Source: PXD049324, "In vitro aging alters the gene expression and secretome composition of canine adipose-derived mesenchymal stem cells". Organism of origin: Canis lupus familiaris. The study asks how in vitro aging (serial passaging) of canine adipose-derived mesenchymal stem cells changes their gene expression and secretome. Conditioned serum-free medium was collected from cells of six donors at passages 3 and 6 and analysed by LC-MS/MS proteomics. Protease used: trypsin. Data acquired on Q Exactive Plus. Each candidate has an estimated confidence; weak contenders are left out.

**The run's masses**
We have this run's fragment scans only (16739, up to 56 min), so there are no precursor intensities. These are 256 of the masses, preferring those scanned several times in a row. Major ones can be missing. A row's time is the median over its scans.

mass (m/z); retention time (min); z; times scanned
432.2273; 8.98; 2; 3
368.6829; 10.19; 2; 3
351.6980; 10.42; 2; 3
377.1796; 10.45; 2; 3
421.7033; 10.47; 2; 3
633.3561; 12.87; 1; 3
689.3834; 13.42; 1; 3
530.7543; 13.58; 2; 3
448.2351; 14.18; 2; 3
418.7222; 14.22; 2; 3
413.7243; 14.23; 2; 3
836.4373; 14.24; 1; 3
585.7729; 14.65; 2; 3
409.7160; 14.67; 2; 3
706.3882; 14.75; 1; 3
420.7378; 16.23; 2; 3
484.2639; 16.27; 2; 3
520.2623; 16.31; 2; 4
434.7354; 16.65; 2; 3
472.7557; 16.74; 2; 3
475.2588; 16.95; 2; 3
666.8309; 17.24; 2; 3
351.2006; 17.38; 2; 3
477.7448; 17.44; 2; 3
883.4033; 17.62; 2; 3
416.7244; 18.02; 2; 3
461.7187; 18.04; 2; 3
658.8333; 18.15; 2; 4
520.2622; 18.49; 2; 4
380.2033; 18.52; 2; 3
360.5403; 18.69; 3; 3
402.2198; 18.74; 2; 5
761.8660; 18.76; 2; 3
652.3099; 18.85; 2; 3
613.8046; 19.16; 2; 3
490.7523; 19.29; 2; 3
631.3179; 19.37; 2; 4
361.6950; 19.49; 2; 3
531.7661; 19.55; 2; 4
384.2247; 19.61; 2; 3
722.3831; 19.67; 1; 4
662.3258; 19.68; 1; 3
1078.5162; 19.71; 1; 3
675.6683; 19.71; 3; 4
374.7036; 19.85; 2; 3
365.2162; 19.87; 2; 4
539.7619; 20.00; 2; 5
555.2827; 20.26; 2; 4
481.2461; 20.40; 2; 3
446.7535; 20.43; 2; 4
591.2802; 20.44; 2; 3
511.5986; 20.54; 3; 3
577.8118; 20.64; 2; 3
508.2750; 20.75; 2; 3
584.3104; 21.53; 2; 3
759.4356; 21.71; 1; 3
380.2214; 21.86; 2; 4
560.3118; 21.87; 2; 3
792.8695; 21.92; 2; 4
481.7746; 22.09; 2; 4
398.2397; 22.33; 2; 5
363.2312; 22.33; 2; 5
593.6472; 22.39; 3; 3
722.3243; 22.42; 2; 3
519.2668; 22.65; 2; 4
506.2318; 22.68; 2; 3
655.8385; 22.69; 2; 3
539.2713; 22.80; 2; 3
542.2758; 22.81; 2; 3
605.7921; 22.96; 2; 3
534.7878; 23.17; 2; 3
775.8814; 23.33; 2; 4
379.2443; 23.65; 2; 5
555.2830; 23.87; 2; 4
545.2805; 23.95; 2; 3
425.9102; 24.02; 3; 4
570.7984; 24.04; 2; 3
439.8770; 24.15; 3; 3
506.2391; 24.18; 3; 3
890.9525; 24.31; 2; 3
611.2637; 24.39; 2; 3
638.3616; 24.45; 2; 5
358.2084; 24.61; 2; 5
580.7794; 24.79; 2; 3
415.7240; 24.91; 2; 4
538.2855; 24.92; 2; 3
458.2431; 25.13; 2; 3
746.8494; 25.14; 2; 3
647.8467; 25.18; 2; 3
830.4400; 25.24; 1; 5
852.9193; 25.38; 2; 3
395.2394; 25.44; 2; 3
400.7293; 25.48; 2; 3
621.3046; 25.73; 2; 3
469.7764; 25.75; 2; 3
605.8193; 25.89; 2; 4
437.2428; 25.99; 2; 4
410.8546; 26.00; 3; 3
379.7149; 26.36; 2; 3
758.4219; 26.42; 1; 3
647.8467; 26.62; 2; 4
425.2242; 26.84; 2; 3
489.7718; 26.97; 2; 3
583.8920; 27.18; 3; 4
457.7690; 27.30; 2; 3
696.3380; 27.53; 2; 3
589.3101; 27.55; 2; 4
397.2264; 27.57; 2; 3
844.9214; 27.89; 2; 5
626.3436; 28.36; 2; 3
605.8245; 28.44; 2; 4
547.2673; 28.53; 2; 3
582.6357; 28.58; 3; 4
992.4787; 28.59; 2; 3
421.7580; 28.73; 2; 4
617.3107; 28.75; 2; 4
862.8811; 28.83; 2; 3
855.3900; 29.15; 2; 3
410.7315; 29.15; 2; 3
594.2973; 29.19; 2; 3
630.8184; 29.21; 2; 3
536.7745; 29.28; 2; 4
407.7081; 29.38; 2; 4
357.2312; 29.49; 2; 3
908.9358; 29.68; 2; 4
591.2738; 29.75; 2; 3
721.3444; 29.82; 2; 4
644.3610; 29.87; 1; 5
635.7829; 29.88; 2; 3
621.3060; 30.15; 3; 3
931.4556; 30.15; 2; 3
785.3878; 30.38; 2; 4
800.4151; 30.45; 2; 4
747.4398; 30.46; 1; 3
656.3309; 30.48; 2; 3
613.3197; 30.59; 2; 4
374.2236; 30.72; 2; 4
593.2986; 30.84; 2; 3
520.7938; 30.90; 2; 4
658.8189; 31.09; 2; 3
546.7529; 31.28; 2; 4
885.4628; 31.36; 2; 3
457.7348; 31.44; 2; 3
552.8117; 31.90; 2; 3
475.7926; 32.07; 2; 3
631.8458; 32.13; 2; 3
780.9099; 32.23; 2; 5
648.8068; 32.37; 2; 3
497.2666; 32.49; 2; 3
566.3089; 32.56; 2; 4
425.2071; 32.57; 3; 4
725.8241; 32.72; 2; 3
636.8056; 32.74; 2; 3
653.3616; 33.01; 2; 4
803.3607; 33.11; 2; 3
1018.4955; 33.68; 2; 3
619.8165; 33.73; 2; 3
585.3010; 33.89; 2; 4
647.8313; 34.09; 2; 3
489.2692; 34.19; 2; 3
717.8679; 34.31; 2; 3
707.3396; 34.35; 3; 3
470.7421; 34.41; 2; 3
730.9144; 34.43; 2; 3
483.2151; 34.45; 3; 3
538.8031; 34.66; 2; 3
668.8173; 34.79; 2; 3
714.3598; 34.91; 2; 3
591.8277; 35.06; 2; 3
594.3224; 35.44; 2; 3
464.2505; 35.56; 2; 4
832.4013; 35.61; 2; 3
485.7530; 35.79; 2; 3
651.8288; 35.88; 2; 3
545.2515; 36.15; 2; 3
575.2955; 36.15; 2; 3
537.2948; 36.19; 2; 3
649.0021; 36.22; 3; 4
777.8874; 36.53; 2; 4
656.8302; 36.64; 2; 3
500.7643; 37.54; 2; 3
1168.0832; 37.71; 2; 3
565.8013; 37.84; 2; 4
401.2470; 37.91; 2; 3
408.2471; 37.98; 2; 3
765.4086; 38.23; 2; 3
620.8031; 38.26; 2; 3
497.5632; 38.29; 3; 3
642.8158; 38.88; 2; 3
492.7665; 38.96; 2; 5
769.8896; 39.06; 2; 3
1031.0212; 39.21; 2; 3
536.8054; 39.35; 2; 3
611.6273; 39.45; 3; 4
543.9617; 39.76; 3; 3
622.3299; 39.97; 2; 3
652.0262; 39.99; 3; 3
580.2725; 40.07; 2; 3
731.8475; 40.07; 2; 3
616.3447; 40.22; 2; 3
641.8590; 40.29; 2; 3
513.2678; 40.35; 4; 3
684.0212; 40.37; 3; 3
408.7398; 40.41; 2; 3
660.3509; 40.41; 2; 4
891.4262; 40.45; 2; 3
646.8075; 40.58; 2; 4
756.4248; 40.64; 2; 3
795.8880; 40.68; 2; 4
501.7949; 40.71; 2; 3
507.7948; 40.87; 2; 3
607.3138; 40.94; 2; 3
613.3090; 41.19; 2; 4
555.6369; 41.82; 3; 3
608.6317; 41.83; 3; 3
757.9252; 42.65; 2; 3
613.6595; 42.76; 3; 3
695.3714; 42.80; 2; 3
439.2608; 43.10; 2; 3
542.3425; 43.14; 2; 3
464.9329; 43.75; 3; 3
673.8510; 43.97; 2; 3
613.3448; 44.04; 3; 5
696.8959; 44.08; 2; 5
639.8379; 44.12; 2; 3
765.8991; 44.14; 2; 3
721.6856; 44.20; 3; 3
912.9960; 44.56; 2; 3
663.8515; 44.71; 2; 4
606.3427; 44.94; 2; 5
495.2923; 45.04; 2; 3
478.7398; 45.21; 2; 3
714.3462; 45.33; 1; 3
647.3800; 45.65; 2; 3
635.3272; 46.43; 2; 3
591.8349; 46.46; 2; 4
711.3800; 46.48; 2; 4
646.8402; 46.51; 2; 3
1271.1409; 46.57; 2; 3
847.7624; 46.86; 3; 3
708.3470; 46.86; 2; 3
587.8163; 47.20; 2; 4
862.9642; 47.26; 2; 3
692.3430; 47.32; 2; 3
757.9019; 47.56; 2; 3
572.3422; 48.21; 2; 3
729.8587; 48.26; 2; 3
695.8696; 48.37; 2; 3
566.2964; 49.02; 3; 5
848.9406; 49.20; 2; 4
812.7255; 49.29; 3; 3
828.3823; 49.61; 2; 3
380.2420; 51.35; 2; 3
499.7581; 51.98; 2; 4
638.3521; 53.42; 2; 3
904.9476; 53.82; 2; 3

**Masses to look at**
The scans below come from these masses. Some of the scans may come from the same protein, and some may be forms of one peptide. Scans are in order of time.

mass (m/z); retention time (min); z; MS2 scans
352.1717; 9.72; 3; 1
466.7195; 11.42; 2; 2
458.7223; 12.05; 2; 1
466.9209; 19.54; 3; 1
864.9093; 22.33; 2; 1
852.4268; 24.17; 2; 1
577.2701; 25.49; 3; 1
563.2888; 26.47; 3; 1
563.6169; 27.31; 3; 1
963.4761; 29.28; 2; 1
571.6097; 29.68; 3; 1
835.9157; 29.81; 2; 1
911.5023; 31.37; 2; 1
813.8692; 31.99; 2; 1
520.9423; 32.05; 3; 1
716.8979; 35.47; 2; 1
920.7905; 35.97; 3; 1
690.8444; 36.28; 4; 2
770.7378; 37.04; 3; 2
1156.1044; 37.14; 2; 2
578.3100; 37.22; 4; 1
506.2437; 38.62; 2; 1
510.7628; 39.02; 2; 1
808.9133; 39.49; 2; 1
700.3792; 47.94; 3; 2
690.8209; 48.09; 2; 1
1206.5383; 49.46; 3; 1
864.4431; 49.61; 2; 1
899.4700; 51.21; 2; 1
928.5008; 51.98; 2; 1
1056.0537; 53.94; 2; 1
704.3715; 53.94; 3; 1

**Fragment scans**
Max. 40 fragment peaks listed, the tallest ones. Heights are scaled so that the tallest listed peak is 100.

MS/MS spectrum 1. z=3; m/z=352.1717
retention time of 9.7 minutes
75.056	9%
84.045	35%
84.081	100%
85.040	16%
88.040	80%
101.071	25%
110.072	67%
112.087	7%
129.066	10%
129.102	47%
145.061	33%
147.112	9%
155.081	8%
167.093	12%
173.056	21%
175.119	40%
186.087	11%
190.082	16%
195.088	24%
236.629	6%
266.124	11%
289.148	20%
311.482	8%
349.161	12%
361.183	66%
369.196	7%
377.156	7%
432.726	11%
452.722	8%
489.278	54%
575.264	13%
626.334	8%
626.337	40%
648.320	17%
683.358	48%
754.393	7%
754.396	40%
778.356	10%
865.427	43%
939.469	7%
Annotated peaks:
y1	175.119
y3	361.183
y4	489.278
y5	626.337
y6	683.358
y7	754.396
y9	939.469
b2	173.056
y4-17^2+	236.629
y8-17	865.427
y8-18^2+	432.726
a1	88.040
a2	145.061
AG internal	129.066
GH-28 internal	167.093
GQ internal	186.087
GH internal	195.088
AGH internal	266.124
immonium E-18	84.045
immonium K-17	84.081
immonium Q	101.071
immonium H	110.072
immonium R-17	112.087
Peptide candidates:
#1 DGQAGHKGER (confidence 99%)

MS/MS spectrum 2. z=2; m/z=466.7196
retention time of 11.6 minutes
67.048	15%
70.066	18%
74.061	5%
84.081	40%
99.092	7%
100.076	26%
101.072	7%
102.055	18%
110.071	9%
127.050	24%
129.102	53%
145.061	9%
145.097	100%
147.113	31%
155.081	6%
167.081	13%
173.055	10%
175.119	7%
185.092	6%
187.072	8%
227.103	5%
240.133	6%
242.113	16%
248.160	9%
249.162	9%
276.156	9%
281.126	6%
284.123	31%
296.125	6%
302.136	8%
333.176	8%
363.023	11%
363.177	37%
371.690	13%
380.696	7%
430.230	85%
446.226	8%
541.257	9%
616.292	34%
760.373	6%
Annotated peaks: -
Peptide candidates: not identified

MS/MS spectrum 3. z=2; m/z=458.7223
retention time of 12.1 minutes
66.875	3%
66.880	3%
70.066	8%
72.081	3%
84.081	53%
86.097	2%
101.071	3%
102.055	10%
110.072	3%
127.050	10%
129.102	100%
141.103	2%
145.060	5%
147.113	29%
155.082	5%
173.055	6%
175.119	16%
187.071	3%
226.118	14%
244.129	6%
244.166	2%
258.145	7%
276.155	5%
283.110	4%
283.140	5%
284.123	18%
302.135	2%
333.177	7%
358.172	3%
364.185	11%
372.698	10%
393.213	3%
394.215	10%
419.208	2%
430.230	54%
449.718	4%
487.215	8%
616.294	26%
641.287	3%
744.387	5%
Annotated peaks:
y1	147.113
y2	276.155
y3	333.177
y4	430.230
y6	616.294
y7	744.387
y7^2+	372.698
b2	173.055
b4	358.172
b5	487.215
b7	641.287
y1-18	129.102
y2-18	258.145
y7-17^2+	364.185
b3-18	283.140
b3-17	284.123
a2	145.060
prec-18^2+	449.718
PG internal	155.082
GE internal	187.071
DK internal	244.129
immonium P	70.066
immonium K-17	84.081
immonium E	102.055
Peptide candidates:
#1 GDKGEPGEK (confidence 99%)

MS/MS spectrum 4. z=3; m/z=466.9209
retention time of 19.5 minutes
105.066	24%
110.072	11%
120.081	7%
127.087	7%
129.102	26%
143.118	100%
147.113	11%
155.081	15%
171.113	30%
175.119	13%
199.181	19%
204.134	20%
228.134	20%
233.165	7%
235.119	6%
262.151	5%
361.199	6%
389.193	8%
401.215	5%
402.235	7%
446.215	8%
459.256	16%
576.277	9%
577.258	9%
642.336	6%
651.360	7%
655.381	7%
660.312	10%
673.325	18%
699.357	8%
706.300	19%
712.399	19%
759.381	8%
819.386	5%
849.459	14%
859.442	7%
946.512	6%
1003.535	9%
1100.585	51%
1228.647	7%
Annotated peaks:
y1	147.113
y2	204.134
y4	402.235
y5	459.256
y7	655.381
y8	712.399
y9	849.459
y10	946.512
y11	1003.535
y12	1100.585
y14	1228.647
b2	171.113
b3	228.134
y1-18	129.102
a2	143.118
PG-28 internal	127.087
PG internal	155.081
PH internal	235.119
PGPH internal	389.193
PGPHG internal	446.215
immonium H	110.072
Peptide candidates:
#1 AVGAPGPHGPVGPTGK (confidence 99%)

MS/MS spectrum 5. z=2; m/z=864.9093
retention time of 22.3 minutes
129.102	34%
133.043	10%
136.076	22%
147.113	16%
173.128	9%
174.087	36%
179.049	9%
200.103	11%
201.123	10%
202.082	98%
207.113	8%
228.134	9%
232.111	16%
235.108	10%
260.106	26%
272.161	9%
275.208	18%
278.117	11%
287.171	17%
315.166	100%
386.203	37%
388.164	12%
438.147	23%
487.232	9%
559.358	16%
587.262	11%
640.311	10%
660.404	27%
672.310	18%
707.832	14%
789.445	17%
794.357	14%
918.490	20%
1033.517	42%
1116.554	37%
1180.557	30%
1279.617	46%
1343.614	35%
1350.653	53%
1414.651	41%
Annotated peaks:
y1	147.113
y2	275.208
y5	559.358
y6	660.404
y7	789.445
y8	918.490
y9	1033.517
y10	1180.557
y11	1343.614
y11^2+	672.310
y12	1414.651
y12^2+	707.832
b2	202.082
b3	315.166
b4	386.203
y1-18	129.102
y10-64	1116.554
y11-64	1279.617
y11-64^2+	640.311
y12-64	1350.653
a2	174.087
a3	287.171
SI-28 internal	173.128
SI internal	201.123
AY-28 internal	207.113
NL internal	228.134
AY internal	235.108
SIA internal	272.161
immonium Y	136.076
Peptide candidates:
#1 NSIAYM(+15.99)DEETGNLKK (confidence 99%)

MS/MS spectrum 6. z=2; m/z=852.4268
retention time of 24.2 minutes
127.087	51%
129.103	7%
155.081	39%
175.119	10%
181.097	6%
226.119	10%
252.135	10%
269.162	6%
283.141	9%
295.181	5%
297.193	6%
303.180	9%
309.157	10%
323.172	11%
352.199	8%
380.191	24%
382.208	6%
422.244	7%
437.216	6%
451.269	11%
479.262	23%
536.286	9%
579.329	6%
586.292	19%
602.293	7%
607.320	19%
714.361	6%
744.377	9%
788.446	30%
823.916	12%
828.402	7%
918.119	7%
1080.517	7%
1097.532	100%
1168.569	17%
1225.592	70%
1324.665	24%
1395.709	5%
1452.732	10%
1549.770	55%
Annotated peaks:
y1	175.119
y3	303.180
y6	586.292
y8	714.361
y9	828.402
y12	1097.532
y13	1168.569
y14	1225.592
y15	1324.665
y16	1395.709
y17	1452.732
y18	1549.770
y19^2+	823.916
b2	155.081
b3	252.135
b4	309.157
b5	380.191
b6	479.262
b7	536.286
b8	607.320
y12-17	1080.517
a2	127.087
a5	352.199
a6	451.269
a8	579.329
PGA internal	226.119
GAPG internal	283.141
PPGA internal	323.172
PGAVG internal	382.208
Peptide candidates:
#1 GPPGAVGAP(+15.99)GVNGAPGEAGR (confidence 70%)

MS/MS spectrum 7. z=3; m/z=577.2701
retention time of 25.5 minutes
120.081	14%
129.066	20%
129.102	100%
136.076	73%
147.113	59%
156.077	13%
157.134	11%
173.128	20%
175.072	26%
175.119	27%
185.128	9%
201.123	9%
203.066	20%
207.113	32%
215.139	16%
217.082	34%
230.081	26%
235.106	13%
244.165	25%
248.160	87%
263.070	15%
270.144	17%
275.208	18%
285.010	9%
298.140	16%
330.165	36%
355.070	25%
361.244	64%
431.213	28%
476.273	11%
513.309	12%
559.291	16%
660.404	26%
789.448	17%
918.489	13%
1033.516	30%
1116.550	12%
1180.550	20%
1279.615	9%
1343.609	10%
Compared with scan 5, this peptide measures about 0.98 Da heavier. Recurring here: that scan's y1, y2, y6, y7, y8, y9, y10 and y11. Moved by the same mass: that scan's b2 to 203.066.
Annotated peaks:
y1	147.113
y2	275.208
y6	660.404
y7	789.448
y8	918.489
y9	1033.516
y10	1180.550
y11	1343.609
b2	203.066
y1-18	129.102
y10-64	1116.550
y11-64	1279.615
b3-18	298.140
a2	175.072
immonium Y	136.076
Peptide candidates:
#1 N(+0.98)SIAYM(+15.99)DEETGNLKK (confidence 95%)

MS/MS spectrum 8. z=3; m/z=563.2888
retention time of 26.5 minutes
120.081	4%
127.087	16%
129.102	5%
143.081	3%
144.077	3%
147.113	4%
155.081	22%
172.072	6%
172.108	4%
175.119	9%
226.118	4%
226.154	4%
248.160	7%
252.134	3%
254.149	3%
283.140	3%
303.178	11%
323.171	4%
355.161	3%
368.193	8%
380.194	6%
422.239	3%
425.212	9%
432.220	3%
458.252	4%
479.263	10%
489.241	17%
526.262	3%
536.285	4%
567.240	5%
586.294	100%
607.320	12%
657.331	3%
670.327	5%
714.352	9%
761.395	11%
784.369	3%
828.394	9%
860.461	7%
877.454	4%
Annotated peaks:
y1	175.119
y3	303.178
y4	432.220
y5	489.241
y6	586.294
y7	657.331
y8	714.352
y9	828.394
b2	155.081
b3	252.134
b5	380.194
b6	479.263
b7	536.285
b8	607.320
b10	761.395
b11	860.461
a2	127.087
NG-28 internal	144.077
NG internal	172.072
PGA internal	226.118
PGV internal	254.149
GAPG internal	283.140
PPGA internal	323.171
APGE internal	355.161
PGVN internal	368.193
PPGAV internal	422.239
PGVNG internal	425.212
Peptide candidates:
#1 GPPGAVGAPGVNGAPGEAGR (confidence 99%)

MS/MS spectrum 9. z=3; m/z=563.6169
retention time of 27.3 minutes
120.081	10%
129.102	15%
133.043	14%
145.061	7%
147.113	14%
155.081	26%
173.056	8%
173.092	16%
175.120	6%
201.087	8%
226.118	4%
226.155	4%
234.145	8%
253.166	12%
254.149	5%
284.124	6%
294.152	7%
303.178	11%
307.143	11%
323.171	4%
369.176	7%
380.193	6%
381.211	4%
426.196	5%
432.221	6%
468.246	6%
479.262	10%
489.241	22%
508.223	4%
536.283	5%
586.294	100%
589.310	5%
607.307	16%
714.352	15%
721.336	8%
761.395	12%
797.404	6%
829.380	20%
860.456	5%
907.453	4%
Against scan 8, this peptide measures about 0.98 Da heavier. Recurring here: that scan's b10, b11, y1, y3, y4, y5, y6 and y8. Shifted by that mass: that scan's y9 to 829.380.
Annotated peaks:
y1	175.120
y3	303.178
y4	432.221
y5	489.241
y6	586.294
y8	714.352
y9	829.380
b2	155.081
b5	380.193
b6	479.262
b7	536.283
b10	761.395
b11	860.456
b8-18	589.310
N(+0.98)G-28 internal	145.061
N(+0.98)G internal	173.056
EA-28 internal	173.092
EA internal	201.087
PGA internal	226.118
PGV internal	254.149
PGE internal	284.124
PPGA internal	323.171
PGVN(+0.98) internal	369.176
PGVN(+0.98)G internal	426.196
Peptide candidates:
#1 GPPGAVGAPGVN(+0.98)GAPGEAGR (confidence 99%)

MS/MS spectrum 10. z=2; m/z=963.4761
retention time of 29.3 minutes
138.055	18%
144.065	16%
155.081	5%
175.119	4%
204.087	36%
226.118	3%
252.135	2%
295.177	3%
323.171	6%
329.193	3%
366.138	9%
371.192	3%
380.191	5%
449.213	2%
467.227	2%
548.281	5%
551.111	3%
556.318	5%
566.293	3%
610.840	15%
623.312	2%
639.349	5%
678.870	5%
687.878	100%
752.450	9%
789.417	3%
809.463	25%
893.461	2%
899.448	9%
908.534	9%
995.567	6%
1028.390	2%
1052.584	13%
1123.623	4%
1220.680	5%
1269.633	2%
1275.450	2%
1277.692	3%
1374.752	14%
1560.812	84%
Annotated peaks:
y1	175.119
y3	329.193
y6	556.318
y8	752.450
y9	809.463
y10	908.534
y11	995.567
y12	1052.584
y13	1123.623
y14	1220.680
y14^2+	610.840
y15	1277.692
y15^2+	639.349
y16	1374.752
y16^2+	687.878
y16-18^2+	678.870
oxonium HexNAc fragment	138.055
oxonium HexNAc fragment	144.065
oxonium HexNAc	204.087
oxonium HexHexNAc	366.138
Y0	1560.812
PG internal	155.081
GPA internal	226.118
PGP internal	252.135
PGPA internal	323.171
PGPAG internal	380.191
PGPAGS internal	467.227
Peptide candidates:
#1 GEPGPAGS(+365.13)VGPVGAVGPR (confidence 90%)

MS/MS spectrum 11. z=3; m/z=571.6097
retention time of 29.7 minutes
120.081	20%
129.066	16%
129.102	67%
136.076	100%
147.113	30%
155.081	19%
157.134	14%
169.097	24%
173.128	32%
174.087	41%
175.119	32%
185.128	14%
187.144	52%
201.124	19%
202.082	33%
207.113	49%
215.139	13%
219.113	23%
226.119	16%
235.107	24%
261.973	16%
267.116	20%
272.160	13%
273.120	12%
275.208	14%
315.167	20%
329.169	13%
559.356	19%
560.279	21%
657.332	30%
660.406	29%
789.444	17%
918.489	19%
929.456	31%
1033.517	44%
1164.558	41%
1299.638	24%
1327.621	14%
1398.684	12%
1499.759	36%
Relative to scan 5, this peptide measures about 16.00 Da lighter. Shared peaks include scan 5's b3, y1, y2, y5, y6, y7, y8 and y9. Shifted by that mass: scan 5's y10 to 1164.558, y11 to 1327.621.
Annotated peaks:
y1	147.113
y2	275.208
y5	559.356
y6	660.406
y7	789.444
y8	918.489
y9	1033.517
y10	1164.558
y11	1327.621
b2	202.082
b3	315.167
y1-18	129.102
a2	174.087
IA-28 internal	157.134
SI-28 internal	173.128
IA internal	185.128
SI internal	201.124
AY-28 internal	207.113
AY internal	235.107
SIA internal	272.160
TGN internal	273.120
immonium Y	136.076
Peptide candidates:
#1 NSIAYMDEETGNLKK (confidence 99%)

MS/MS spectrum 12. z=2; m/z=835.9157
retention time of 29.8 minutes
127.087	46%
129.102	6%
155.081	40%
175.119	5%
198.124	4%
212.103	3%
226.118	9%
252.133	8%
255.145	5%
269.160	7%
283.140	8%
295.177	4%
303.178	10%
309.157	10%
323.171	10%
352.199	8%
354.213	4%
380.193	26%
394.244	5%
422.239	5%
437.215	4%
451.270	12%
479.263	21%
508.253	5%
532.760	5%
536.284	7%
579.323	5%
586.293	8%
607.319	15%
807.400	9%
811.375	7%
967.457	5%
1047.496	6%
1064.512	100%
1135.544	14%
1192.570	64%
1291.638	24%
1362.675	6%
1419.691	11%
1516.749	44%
Against scan 8, this peptide measures about 17.03 Da lighter. The peaks in common include scan 8's b3, b5, b6, b7, b8, y1, y3 and y6. Moved by the same mass: scan 8's y9 to 811.375.
Annotated peaks:
y1	175.119
y3	303.178
y6	586.293
y9	811.375
y11	967.457
y12	1064.512
y12^2+	532.760
y13	1135.544
y14	1192.570
y15	1291.638
y16	1362.675
y17	1419.691
y18	1516.749
y19^2+	807.400
b2	155.081
b3	252.133
b4	309.157
b5	380.193
b6	479.263
b7	536.284
b8	607.319
y12-17	1047.496
a2	127.087
a5	352.199
a8	579.323
PGA internal	226.118
GAPG internal	283.140
PPGA internal	323.171
PPGAV internal	422.239
Peptide candidates:
#1 GPPGAVGAPGVN(-17.03)GAPGEAGR (confidence 70%)

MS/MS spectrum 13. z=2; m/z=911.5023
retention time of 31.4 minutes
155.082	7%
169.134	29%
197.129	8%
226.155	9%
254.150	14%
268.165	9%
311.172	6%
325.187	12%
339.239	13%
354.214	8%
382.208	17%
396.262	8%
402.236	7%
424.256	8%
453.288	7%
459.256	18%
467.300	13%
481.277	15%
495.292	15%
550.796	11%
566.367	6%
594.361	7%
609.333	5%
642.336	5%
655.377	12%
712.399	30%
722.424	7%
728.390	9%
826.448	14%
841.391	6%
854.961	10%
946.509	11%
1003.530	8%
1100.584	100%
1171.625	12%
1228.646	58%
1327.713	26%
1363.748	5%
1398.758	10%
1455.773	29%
Compared with scan 4, the neutral mass is about 423.25 Da heavier. Shared peaks include that scan's y4, y5, y7, y8, y10, y11, y12 and y14. Moved by the same mass: scan 4's b2 to 594.361 (b7 here).
Annotated peaks:
y4	402.236
y5	459.256
y7	655.377
y8	712.399
y10	946.509
y11	1003.530
y12	1100.584
y12^2+	550.796
y13	1171.625
y14	1228.646
y15	1327.713
y16	1398.758
y17	1455.773
y17^2+	728.390
y19^2+	826.448
y20^2+	854.961
b3	268.165
b5	424.256
b6	495.292
b7	594.361
b9	722.424
b16	1363.748
a5	396.262
a6	467.300
a7	566.367
GP internal	155.082
PV-28 internal	169.134
PV internal	197.129
GPV internal	254.150
GPVG internal	311.172
PVGA internal	325.187
PVGAVG internal	481.277
Peptide candidates:
#1 IGPVGAVGAPGPHGPVGPTGK (confidence 99%)

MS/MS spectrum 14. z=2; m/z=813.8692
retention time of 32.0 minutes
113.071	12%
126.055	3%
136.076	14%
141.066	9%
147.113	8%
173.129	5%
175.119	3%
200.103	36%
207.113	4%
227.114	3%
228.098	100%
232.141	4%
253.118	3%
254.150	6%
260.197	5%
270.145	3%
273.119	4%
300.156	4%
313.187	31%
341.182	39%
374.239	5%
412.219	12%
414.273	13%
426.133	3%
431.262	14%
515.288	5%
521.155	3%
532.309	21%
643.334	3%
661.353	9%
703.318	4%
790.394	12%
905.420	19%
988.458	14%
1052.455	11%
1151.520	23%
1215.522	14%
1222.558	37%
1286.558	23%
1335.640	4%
Annotated peaks:
y1	147.113
y2	260.197
y3	374.239
y4	431.262
y5	532.309
y6	661.353
y7	790.394
y8	905.420
y9	1052.455
y10	1215.522
y11	1286.558
b1	141.066
b2	228.098
b3	341.182
b4	412.219
y6-18	643.334
y9-64	988.458
y10-64	1151.520
y11-64	1222.558
y12-64	1335.640
a1	113.071
a2	200.103
a3	313.187
TGN internal	273.119
YM(+15.99)D internal	426.133
M(+15.99)DEE internal	521.155
immonium Y	136.076
Peptide candidates:
#1 (+26.02)-NSIAYM(+15.99)DEETGNLK (confidence 90%)

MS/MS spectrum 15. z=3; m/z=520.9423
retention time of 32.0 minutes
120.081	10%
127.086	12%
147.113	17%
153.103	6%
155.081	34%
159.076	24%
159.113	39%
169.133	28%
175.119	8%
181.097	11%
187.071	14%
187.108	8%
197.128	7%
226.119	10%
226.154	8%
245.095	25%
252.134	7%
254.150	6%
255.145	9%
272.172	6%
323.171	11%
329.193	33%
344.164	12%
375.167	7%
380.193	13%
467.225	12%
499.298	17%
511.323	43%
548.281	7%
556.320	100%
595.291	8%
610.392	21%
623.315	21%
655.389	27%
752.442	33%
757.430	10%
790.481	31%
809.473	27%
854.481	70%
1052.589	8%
Annotated peaks:
y1	175.119
y2	272.172
y3	329.193
y5	499.298
y6	556.320
y7	655.389
y8	752.442
y12	1052.589
b2	187.071
y2-17	255.145
a2	159.076
GPA internal	226.119
PGP internal	252.134
VGP internal	254.150
PGPA internal	323.171
PGPAG internal	380.193
PGPAGS internal	467.225
Peptide candidates:
#1 GEPGPAGSVGPVGAVGPR (confidence 99%)
Probably co-isolated: SVPM(+15.99)VPPGIK, charge 2, m/z 520.79; its peaks: y1 147.113, b2 187.108, y5 511.323, y6 610.392, y7 757.430, y8 854.481

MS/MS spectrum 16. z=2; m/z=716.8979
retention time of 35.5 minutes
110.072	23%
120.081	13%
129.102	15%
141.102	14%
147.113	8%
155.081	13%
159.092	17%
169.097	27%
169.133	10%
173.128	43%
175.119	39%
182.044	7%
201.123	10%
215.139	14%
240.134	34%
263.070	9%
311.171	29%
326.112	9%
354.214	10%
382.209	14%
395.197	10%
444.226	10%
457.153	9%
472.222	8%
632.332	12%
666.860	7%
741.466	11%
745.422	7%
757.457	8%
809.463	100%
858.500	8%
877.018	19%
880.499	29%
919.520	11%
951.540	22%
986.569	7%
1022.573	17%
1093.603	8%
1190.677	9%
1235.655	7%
Annotated peaks:
y1	175.119
y9	809.463
y10	880.499
y11	951.540
y12	1022.573
y13	1093.603
a2	215.139
PAA internal	240.134
PAAA internal	311.171
PAAAA internal	382.209
Peptide candidates:
#1 ELPAAAAPAGPAGLAR (confidence 90%)

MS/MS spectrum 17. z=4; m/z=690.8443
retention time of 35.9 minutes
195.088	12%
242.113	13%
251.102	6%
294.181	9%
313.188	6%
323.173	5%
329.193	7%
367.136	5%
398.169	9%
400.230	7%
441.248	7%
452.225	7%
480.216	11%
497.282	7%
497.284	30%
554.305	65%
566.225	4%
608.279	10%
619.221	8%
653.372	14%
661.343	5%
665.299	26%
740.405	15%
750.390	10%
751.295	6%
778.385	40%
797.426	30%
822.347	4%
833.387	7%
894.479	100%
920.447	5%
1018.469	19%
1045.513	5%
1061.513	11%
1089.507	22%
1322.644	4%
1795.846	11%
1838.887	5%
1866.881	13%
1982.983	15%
Annotated peaks:
y3	329.193
y4	400.230
y5	497.282
y6	554.305
y7	653.372
y8	740.405
y9	797.426
y10	894.479
y15	1322.644
y22	1982.983
b2	195.088
b4	367.136
b5	480.216
b6	608.279
b7	665.299
b8	778.385
b19	1795.846
b20	1866.881
a5	452.225
a8	750.390
a20	1838.887
PGS internal	242.113
PAGP internal	323.173
Peptide candidates:
#1 GHN(+0.98)GLQGLPGLAGQHGDQGAPGSVGPAGPR (confidence 95%)

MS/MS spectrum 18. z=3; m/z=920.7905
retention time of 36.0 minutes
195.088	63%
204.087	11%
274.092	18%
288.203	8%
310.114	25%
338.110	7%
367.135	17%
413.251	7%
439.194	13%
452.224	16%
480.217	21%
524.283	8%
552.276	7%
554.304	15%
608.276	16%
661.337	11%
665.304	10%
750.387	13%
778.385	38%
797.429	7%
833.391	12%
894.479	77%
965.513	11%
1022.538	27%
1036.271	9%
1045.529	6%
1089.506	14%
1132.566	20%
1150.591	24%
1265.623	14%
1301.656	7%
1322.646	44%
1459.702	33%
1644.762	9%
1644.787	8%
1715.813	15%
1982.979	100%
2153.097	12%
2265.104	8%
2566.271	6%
Same neutral mass as scan 17, at another charge and at about the same time. Shared peaks include that scan's b6, b7, b8, y6, y9, y10, y15 and y22.
Annotated peaks:
y6	554.304
y9	797.429
y10	894.479
y11	965.513
y12	1022.538
y13	1150.591
y14	1265.623
y15	1322.646
y16	1459.702
y18	1644.787
y19	1715.813
y22	1982.979
y24	2153.097
y28	2566.271
b2	195.088
b3	310.114
b4	367.135
b5	480.217
b6	608.276
b7	665.304
b8	778.385
b11	1045.529
b14	1301.656
a5	452.224
a8	750.387
PGLAGQ internal	524.283
Peptide candidates:
#1 GHN(+0.98)GLQGLPGLAGQHGDQGAPGSVGPAGPR (confidence 99%)

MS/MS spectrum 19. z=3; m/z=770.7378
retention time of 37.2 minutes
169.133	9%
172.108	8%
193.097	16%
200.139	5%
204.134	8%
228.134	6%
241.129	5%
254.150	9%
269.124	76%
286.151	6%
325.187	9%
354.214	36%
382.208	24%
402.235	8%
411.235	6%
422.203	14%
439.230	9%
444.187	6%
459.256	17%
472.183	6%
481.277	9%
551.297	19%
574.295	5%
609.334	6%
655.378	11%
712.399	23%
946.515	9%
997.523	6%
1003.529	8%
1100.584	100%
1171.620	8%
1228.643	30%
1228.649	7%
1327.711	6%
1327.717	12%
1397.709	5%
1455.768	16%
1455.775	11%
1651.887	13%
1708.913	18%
Against scan 13, the neutral mass is about 488.20 Da heavier. Recurring here: that scan's y8, y10, y11, y12, y13, y14, y15 and y17.
Annotated peaks:
y2	204.134
y4	402.235
y5	459.256
y7	655.378
y8	712.399
y10	946.515
y11	1003.529
y12	1100.584
y13	1171.620
y14	1228.643
y15	1327.711
y17	1455.768
y19	1651.887
y20	1708.913
b5-17	472.183
a2	193.097
NI-28 internal	200.139
NI internal	228.134
GPV internal	254.150
PGN internal	269.124
PVGA internal	325.187
PGNI internal	382.208
PGNIG internal	439.230
PVGAVG internal	481.277
Peptide candidates:
#1 GYPGNIGPVGAVGAPGPHGPVGPTGK (confidence 99%)

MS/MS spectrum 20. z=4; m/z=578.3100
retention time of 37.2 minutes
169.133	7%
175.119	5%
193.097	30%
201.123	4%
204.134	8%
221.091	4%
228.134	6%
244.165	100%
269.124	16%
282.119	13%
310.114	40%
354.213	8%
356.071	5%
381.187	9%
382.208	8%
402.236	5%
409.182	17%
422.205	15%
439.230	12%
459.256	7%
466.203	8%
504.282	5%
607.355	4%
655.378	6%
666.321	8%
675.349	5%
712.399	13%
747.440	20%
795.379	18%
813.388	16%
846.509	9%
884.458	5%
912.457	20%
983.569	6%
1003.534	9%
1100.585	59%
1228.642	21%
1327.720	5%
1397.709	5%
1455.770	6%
The same neutral mass as scan 19, at another charge and at about the same time. Shared peaks include scan 19's y5, y7, y8, y11, y12, y14, y15 and y17.
Annotated peaks:
y2	204.134
y4	402.236
y5	459.256
y7	655.378
y8	712.399
y11	1003.534
y12	1100.585
y14	1228.642
y15	1327.720
y17	1455.770
b2	221.091
b10	912.457
a2	193.097
a10	884.458
VGA internal	228.134
PGN internal	269.124
PGNI internal	382.208
PGNIG internal	439.230
Peptide candidates:
#1 GYPGNIGPVGAVGAPGPHGPVGPTGK (confidence 90%)

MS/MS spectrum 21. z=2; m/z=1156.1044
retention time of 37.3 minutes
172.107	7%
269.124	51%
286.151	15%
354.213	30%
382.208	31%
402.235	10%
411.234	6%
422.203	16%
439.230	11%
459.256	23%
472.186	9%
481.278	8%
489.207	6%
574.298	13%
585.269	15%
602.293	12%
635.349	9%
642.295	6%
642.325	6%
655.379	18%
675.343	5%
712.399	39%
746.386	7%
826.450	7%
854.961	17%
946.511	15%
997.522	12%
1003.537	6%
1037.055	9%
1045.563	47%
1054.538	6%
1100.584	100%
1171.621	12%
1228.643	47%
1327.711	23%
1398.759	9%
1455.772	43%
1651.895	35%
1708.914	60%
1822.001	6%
Annotated peaks:
y4	402.235
y5	459.256
y7	655.379
y8	712.399
y10	946.511
y11	1003.537
y12	1100.584
y13	1171.621
y14	1228.643
y15	1327.711
y16	1398.759
y17	1455.772
y19	1651.895
y19^2+	826.450
y20	1708.914
y20^2+	854.961
y21	1822.001
y24^2+	1045.563
b5	489.207
b6	602.293
y24-17^2+	1037.055
b5-17	472.186
b6-17	585.269
a6	574.298
PGN internal	269.124
PGNI internal	382.208
PGNIG internal	439.230
PVGAVG internal	481.278
Peptide candidates:
#1 GYPGNIGPVGAVGAPGPHGPVGPTGK at M+1 (confidence 99%)

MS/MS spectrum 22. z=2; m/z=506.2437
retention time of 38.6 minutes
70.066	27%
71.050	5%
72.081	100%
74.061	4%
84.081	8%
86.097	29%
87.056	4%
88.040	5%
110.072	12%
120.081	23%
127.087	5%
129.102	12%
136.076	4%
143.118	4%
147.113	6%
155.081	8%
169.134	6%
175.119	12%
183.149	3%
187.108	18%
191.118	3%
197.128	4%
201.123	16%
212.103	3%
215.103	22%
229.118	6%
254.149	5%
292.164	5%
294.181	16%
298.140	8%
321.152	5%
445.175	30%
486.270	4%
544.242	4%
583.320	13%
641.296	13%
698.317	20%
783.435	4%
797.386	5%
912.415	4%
Annotated peaks:
y1	147.113
y2	294.181
y3	445.175
y4	544.242
y5	641.296
y5^2+	321.152
y6	698.317
y7	797.386
y8	912.415
b2	215.103
y1-18	129.102
a2	187.108
GP-28 internal	127.087
GP internal	155.081
PV-28 internal	169.134
PV internal	197.128
VGP internal	254.149
immonium P	70.066
immonium V	72.081
immonium K-17	84.081
immonium D	88.040
immonium F	120.081
Peptide candidates:
#1 VDVGPVC(+47.98)FK (confidence 90%)

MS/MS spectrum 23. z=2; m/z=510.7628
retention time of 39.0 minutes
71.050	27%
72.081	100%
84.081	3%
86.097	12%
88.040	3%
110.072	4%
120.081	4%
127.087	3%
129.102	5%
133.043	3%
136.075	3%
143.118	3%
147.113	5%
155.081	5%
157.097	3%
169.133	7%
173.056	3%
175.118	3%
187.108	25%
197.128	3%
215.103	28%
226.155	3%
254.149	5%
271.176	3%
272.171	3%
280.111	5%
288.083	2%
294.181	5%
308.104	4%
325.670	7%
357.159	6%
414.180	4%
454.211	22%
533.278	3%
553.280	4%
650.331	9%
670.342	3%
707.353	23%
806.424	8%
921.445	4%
Relative to scan 22, the neutral mass is about 9.04 Da heavier. Recurring here: that scan's b2, y1 and y2. Shifted by that mass, divided by the ion's charge: scan 22's y3 to 454.211, y4 to 553.280, y5 to 650.331, y5^2+ to 325.670, y6 to 707.353.
Annotated peaks:
y1	147.113
y2	294.181
y3	454.211
y4	553.280
y5	650.331
y5^2+	325.670
y6	707.353
y7	806.424
y8	921.445
b2	215.103
y1-18	129.102
a2	187.108
GP-28 internal	127.087
GP internal	155.081
VG internal	157.097
PV-28 internal	169.133
PV internal	197.128
VGP internal	254.149
C(+57.02)F-28 internal	280.111
C(+57.02)F internal	308.104
PVC(+57.02) internal	357.159
GPVC(+57.02) internal	414.180
immonium V	72.081
immonium K-17	84.081
immonium D	88.040
immonium F	120.081
immonium C(cam)	133.043
Peptide candidates:
#1 VDVGPVC(+57.02)FK (confidence 99%)

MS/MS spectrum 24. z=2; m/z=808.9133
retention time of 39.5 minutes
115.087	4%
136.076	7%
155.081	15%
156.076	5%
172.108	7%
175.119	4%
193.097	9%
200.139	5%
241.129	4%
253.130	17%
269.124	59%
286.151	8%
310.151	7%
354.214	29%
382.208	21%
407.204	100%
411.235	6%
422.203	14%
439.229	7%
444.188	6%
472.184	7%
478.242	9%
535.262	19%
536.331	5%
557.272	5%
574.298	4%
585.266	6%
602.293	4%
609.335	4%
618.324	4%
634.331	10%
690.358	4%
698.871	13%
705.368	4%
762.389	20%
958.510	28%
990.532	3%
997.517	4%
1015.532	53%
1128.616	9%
Compared with scan 19, the neutral mass is about 693.38 Da lighter. Shifted by that mass: scan 19's y10 to 253.130 (y2 here), y11 to 310.151 (y3 here), y12 to 407.204 (y4 here), y13 to 478.242 (y5 here), y14 to 535.262 (y6 here).
Annotated peaks:
y1	156.076
y2	253.130
y3	310.151
y4	407.204
y5	478.242
y6	535.262
y7	634.331
y8	705.368
y9	762.389
y11	958.510
y12	1015.532
y13	1128.616
y16^2+	698.871
b6	602.293
y16-17^2+	690.358
b5-17	472.184
b6-17	585.266
a2	193.097
a6	574.298
PG internal	155.081
PGN internal	269.124
PGNI internal	382.208
PGNIG internal	439.229
immonium Y	136.076
Peptide candidates:
#1 GYPGNIGPVGAVGAPGPH (confidence 99%)

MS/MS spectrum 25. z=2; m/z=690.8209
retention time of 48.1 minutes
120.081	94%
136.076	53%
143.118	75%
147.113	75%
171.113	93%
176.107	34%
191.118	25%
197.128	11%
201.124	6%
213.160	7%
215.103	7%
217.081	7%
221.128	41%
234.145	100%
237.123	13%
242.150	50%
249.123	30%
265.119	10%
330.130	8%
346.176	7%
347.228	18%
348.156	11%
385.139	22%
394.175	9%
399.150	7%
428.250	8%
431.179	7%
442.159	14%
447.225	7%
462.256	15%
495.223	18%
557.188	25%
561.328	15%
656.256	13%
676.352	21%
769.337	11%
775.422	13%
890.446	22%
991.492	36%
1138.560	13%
Annotated peaks:
y1	147.113
y2	234.145
y3	385.139
y4	442.159
y5	557.188
y6	656.256
y7	769.337
b2	249.123
b3-18	394.175
b4-18	495.223
a2	221.128
TV internal	201.124
VL internal	213.160
VD internal	215.103
TY-28 internal	237.123
TY internal	265.119
immonium F	120.081
immonium Y	136.076
Peptide candidates:
#1 FTYTVLVDGC(+47.98)SK (confidence 90%)

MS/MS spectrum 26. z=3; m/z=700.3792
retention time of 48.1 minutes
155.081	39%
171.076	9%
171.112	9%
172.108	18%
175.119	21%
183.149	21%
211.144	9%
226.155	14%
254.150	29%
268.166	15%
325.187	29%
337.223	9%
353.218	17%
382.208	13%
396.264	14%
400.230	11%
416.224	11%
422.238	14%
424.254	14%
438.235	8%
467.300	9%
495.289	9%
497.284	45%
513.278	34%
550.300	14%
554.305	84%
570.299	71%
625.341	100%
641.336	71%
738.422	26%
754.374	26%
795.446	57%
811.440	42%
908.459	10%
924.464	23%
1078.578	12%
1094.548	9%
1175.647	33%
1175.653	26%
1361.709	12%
Annotated peaks:
y1	175.119
y4	400.230
y5	497.284
y6	554.305
y7	625.341
y13	1175.653
b2	171.112
b3	268.166
b4	325.187
b5	424.254
b6	495.289
b13	1094.548
b16	1361.709
a6	467.300
PG internal	155.081
P(+15.99)G internal	171.076
LP-28 internal	183.149
LP internal	211.144
PGV internal	254.150
PGVAG internal	382.208
P(+15.99)GPLG internal	438.235
Peptide candidates:
#1 GLPGVAGSVGEP(+15.99)GPLGIAGPPGAR (confidence 70%)

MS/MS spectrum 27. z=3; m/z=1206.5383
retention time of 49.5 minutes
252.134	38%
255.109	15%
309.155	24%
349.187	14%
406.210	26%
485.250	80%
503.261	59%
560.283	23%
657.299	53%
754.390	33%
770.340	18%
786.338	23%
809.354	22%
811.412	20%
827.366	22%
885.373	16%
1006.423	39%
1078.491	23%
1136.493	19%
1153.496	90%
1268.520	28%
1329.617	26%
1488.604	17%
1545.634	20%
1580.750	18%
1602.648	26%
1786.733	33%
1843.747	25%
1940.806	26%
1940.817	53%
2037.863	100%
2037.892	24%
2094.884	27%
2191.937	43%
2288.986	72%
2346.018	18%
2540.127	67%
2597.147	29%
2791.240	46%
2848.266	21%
Annotated peaks:
y3	485.250
y5	657.299
y6	786.338
y8	1006.423
y9	1153.496
y10	1268.520
y12	1488.604
y13	1545.634
y14	1602.648
y16	1786.733
y17	1843.747
y18	1940.806
y19	2037.863
y20	2094.884
y21	2191.937
y22	2288.986
y23	2346.018
y25	2540.127
y26	2597.147
y28	2791.240
y29	2848.266
b9	770.340
b10	827.366
b13	1078.491
b16	1329.617
b19	1580.750
y22-17^2+	1136.493
b3-18	255.109
b10-18	809.354
GPP internal	252.134
GPPG internal	309.155
PPGP internal	349.187
PGPPG internal	406.210
PPGPPG internal	503.261
Peptide candidates:
#1 GSQGSQGPAGPPGPPGPPGPPGPSGGGYDFGYEGDFYR (confidence 99%)

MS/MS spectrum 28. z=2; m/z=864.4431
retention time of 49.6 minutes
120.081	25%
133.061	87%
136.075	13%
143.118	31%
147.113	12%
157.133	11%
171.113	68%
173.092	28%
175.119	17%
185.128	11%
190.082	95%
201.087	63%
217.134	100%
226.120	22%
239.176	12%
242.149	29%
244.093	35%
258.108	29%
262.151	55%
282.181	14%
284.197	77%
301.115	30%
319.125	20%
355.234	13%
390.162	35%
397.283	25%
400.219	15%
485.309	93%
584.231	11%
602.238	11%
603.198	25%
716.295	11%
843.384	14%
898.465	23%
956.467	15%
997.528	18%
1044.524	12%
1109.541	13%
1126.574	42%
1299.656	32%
Annotated peaks:
y1	133.061
y2	190.082
y3	319.125
y4	390.162
b2	171.113
b3	284.197
b4	397.283
b9	898.465
b10	997.528
b11	1126.574
y3-18	301.115
b11-17	1109.541
a2	143.118
AE-28 internal	173.092
AE internal	201.087
LQ internal	242.149
AEG internal	258.108
ILQ internal	355.234
Peptide candidates:
#1 AVILQGSNDVELVAEGN (confidence 99%)

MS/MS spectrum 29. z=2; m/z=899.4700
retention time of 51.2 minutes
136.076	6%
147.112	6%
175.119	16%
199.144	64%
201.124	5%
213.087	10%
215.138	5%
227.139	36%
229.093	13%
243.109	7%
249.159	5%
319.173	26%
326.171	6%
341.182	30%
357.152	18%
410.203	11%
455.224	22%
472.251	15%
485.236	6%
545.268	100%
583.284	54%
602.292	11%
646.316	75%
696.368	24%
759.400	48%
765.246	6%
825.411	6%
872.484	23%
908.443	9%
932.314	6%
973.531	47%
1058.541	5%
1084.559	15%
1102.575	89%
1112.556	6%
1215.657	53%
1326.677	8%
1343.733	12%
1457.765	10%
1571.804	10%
Annotated peaks:
y1	175.119
y3	319.173
y5	545.268
y6	646.316
y7	759.400
y8	872.484
y9	973.531
y10	1102.575
y11	1215.657
y13	1457.765
y14	1571.804
b2	227.139
b3	341.182
b4	455.224
b5	583.284
b6	696.368
b7	825.411
y10-18	1084.559
b8-18	908.443
a2	199.144
TL internal	215.138
NN internal	229.093
NQ internal	243.109
NNQ internal	357.152
NQIE internal	485.236
Peptide candidates:
#1 (+26.02)-SLNNQIETLLTPEGSR (confidence 85%)

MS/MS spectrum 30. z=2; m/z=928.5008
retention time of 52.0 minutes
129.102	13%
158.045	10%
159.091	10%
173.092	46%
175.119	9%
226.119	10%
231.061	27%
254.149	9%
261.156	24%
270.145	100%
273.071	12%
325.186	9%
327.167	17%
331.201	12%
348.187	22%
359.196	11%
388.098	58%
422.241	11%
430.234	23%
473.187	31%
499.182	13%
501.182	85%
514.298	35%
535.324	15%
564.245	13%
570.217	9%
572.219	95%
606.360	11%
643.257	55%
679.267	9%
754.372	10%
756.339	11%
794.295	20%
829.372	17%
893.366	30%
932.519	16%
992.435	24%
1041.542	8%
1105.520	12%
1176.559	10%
Annotated peaks:
y2	173.092
y3	270.145
y4	327.167
y11	932.519
b4	325.186
Peptide candidates:
#1 GLPGVAGSVGEPGPLGIAGPPG (confidence 60%)

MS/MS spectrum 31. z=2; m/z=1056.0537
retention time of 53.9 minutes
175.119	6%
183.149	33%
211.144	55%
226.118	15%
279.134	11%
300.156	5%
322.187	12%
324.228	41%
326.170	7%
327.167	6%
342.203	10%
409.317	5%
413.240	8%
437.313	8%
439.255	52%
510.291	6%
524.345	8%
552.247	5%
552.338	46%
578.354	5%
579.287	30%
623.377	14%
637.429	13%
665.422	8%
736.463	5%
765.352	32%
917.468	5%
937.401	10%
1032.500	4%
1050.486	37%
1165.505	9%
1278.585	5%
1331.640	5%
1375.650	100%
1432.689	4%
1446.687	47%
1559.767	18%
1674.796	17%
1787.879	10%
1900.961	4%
Annotated peaks:
y1	175.119
y2	322.187
y4	579.287
y6	765.352
y8	937.401
y9	1050.486
y10	1165.505
y11	1278.585
y12	1375.650
y13	1446.687
y14	1559.767
y15	1674.796
y16	1787.879
y17	1900.961
b2	211.144
b3	324.228
b4	437.313
b5	552.338
b6	665.422
b7	736.463
a2	183.149
a4	409.317
a5	524.345
a6	637.429
DIA internal	300.156
PLD internal	326.170
ILD internal	342.203
LDIA internal	413.240
PILD internal	439.255
PILDIA internal	623.377
Peptide candidates:
#1 LPILDIAPLDIGDADQEFR (confidence 99%)

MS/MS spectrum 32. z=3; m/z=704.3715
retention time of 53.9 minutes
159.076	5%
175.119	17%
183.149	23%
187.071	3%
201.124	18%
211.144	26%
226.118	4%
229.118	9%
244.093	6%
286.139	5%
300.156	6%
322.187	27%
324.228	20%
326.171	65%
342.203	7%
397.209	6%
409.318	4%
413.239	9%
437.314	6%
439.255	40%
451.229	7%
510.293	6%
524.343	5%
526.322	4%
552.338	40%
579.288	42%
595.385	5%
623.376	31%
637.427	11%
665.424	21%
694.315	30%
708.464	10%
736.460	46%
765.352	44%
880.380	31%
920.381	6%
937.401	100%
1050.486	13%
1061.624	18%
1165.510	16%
Same neutral mass as scan 31, at another charge and at about the same time. Recurring here: scan 31's b7, y1, y2, y4, y6, y8, y9 and y10.
Annotated peaks:
y1	175.119
y2	322.187
y3	451.229
y3^2+	226.118
y4	579.288
y5	694.315
y6	765.352
y7	880.380
y8	937.401
y9	1050.486
y10	1165.510
b2	211.144
b3	324.228
b4	437.314
b5	552.338
b6	665.424
b7	736.460
b10	1061.624
y8-17	920.381
a2	183.149
a4	409.318
a5	524.343
a6	637.427
a7	708.464
DA-28 internal	159.076
DA internal	187.071
LD-28 internal	201.124
LD internal	229.118
DQ internal	244.093
DIG internal	286.139
DIA internal	300.156
PLD internal	326.171
ILD internal	342.203
DIAP internal	397.209
LDIA internal	413.239
PILD internal	439.255
PILDIA internal	623.376
Peptide candidates:
#1 LPILDIAPLDIGDADQEFR (confidence 99%)

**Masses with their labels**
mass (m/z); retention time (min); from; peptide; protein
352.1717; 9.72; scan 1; DGQAGHKGER; COL1A2
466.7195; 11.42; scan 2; no label; -
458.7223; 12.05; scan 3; GDKGEPGEK; COL1A2
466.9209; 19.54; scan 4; AVGAPGPHGPVGPTGK; COL1A2
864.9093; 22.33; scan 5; NSIAYM(+15.99)DEETGNLKK; COL1A2
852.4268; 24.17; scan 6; GPPGAVGAP(+15.99)GVNGAPGEAGR (uncertain); COL1A2, if the peptide is right
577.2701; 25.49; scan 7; N(+0.98)SIAYM(+15.99)DEETGNLKK; COL1A2
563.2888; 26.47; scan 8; GPPGAVGAPGVNGAPGEAGR; COL1A2
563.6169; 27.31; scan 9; GPPGAVGAPGVN(+0.98)GAPGEAGR; COL1A2
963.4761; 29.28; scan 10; GEPGPAGS(+365.13)VGPVGAVGPR; COL1A2
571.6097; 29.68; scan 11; NSIAYMDEETGNLKK; COL1A2
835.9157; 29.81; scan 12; GPPGAVGAPGVN(-17.03)GAPGEAGR (uncertain); COL1A2, if the peptide is right
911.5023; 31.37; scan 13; IGPVGAVGAPGPHGPVGPTGK; COL1A2
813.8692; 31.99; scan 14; (+26.02)-NSIAYM(+15.99)DEETGNLK; COL1A2
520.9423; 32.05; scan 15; GEPGPAGSVGPVGAVGPR; COL1A2
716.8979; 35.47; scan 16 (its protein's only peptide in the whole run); ELPAAAAPAGPAGLAR; PGLS (rests on one peptide)
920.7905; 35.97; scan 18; GHN(+0.98)GLQGLPGLAGQHGDQGAPGSVGPAGPR; COL1A2
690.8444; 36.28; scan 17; GHN(+0.98)GLQGLPGLAGQHGDQGAPGSVGPAGPR; COL1A2
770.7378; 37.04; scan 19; GYPGNIGPVGAVGAPGPHGPVGPTGK; COL1A2
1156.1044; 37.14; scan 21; GYPGNIGPVGAVGAPGPHGPVGPTGK at M+1; COL1A2
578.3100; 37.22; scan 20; GYPGNIGPVGAVGAPGPHGPVGPTGK; COL1A2
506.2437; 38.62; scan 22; VDVGPVC(+47.98)FK; COL1A2
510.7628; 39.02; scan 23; VDVGPVC(+57.02)FK; COL1A2
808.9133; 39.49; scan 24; GYPGNIGPVGAVGAPGPH; COL1A2
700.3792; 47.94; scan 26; GLPGVAGSVGEP(+15.99)GPLGIAGPPGAR (uncertain); COL1A2, if the peptide is right
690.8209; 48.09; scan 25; FTYTVLVDGC(+47.98)SK; COL1A2
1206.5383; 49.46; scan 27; GSQGSQGPAGPPGPPGPPGPPGPSGGGYDFGYEGDFYR; COL1A2
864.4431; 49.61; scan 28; AVILQGSNDVELVAEGN; COL1A2
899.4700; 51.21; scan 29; (+26.02)-SLNNQIETLLTPEGSR; COL1A2
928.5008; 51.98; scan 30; GLPGVAGSVGEPGPLGIAGPPG (uncertain); COL1A2, if the peptide is right
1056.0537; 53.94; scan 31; LPILDIAPLDIGDADQEFR; COL1A2
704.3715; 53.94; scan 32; LPILDIAPLDIGDADQEFR; COL1A2

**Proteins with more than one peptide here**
- Scans 1, 3, 4, 5, 7, 8, 9, 10, 11, 13, 14, 15, 17, 18, 19, 20, 21, 22, 23, 24, 25, 27, 28, 29, 31 and 32: 17 peptides of Collagen alpha-2(I) chain (COL1A2, O46392). These scans cover residues 907-926, 939-974, 979-996, 1006-1014, 1024-1053, 1081-1118, 1141-1156, 1274-1305, 1308-1319 and 1339-1366 of its 1366 residues. Scans 6, 12, 26 and 30 may belong here too.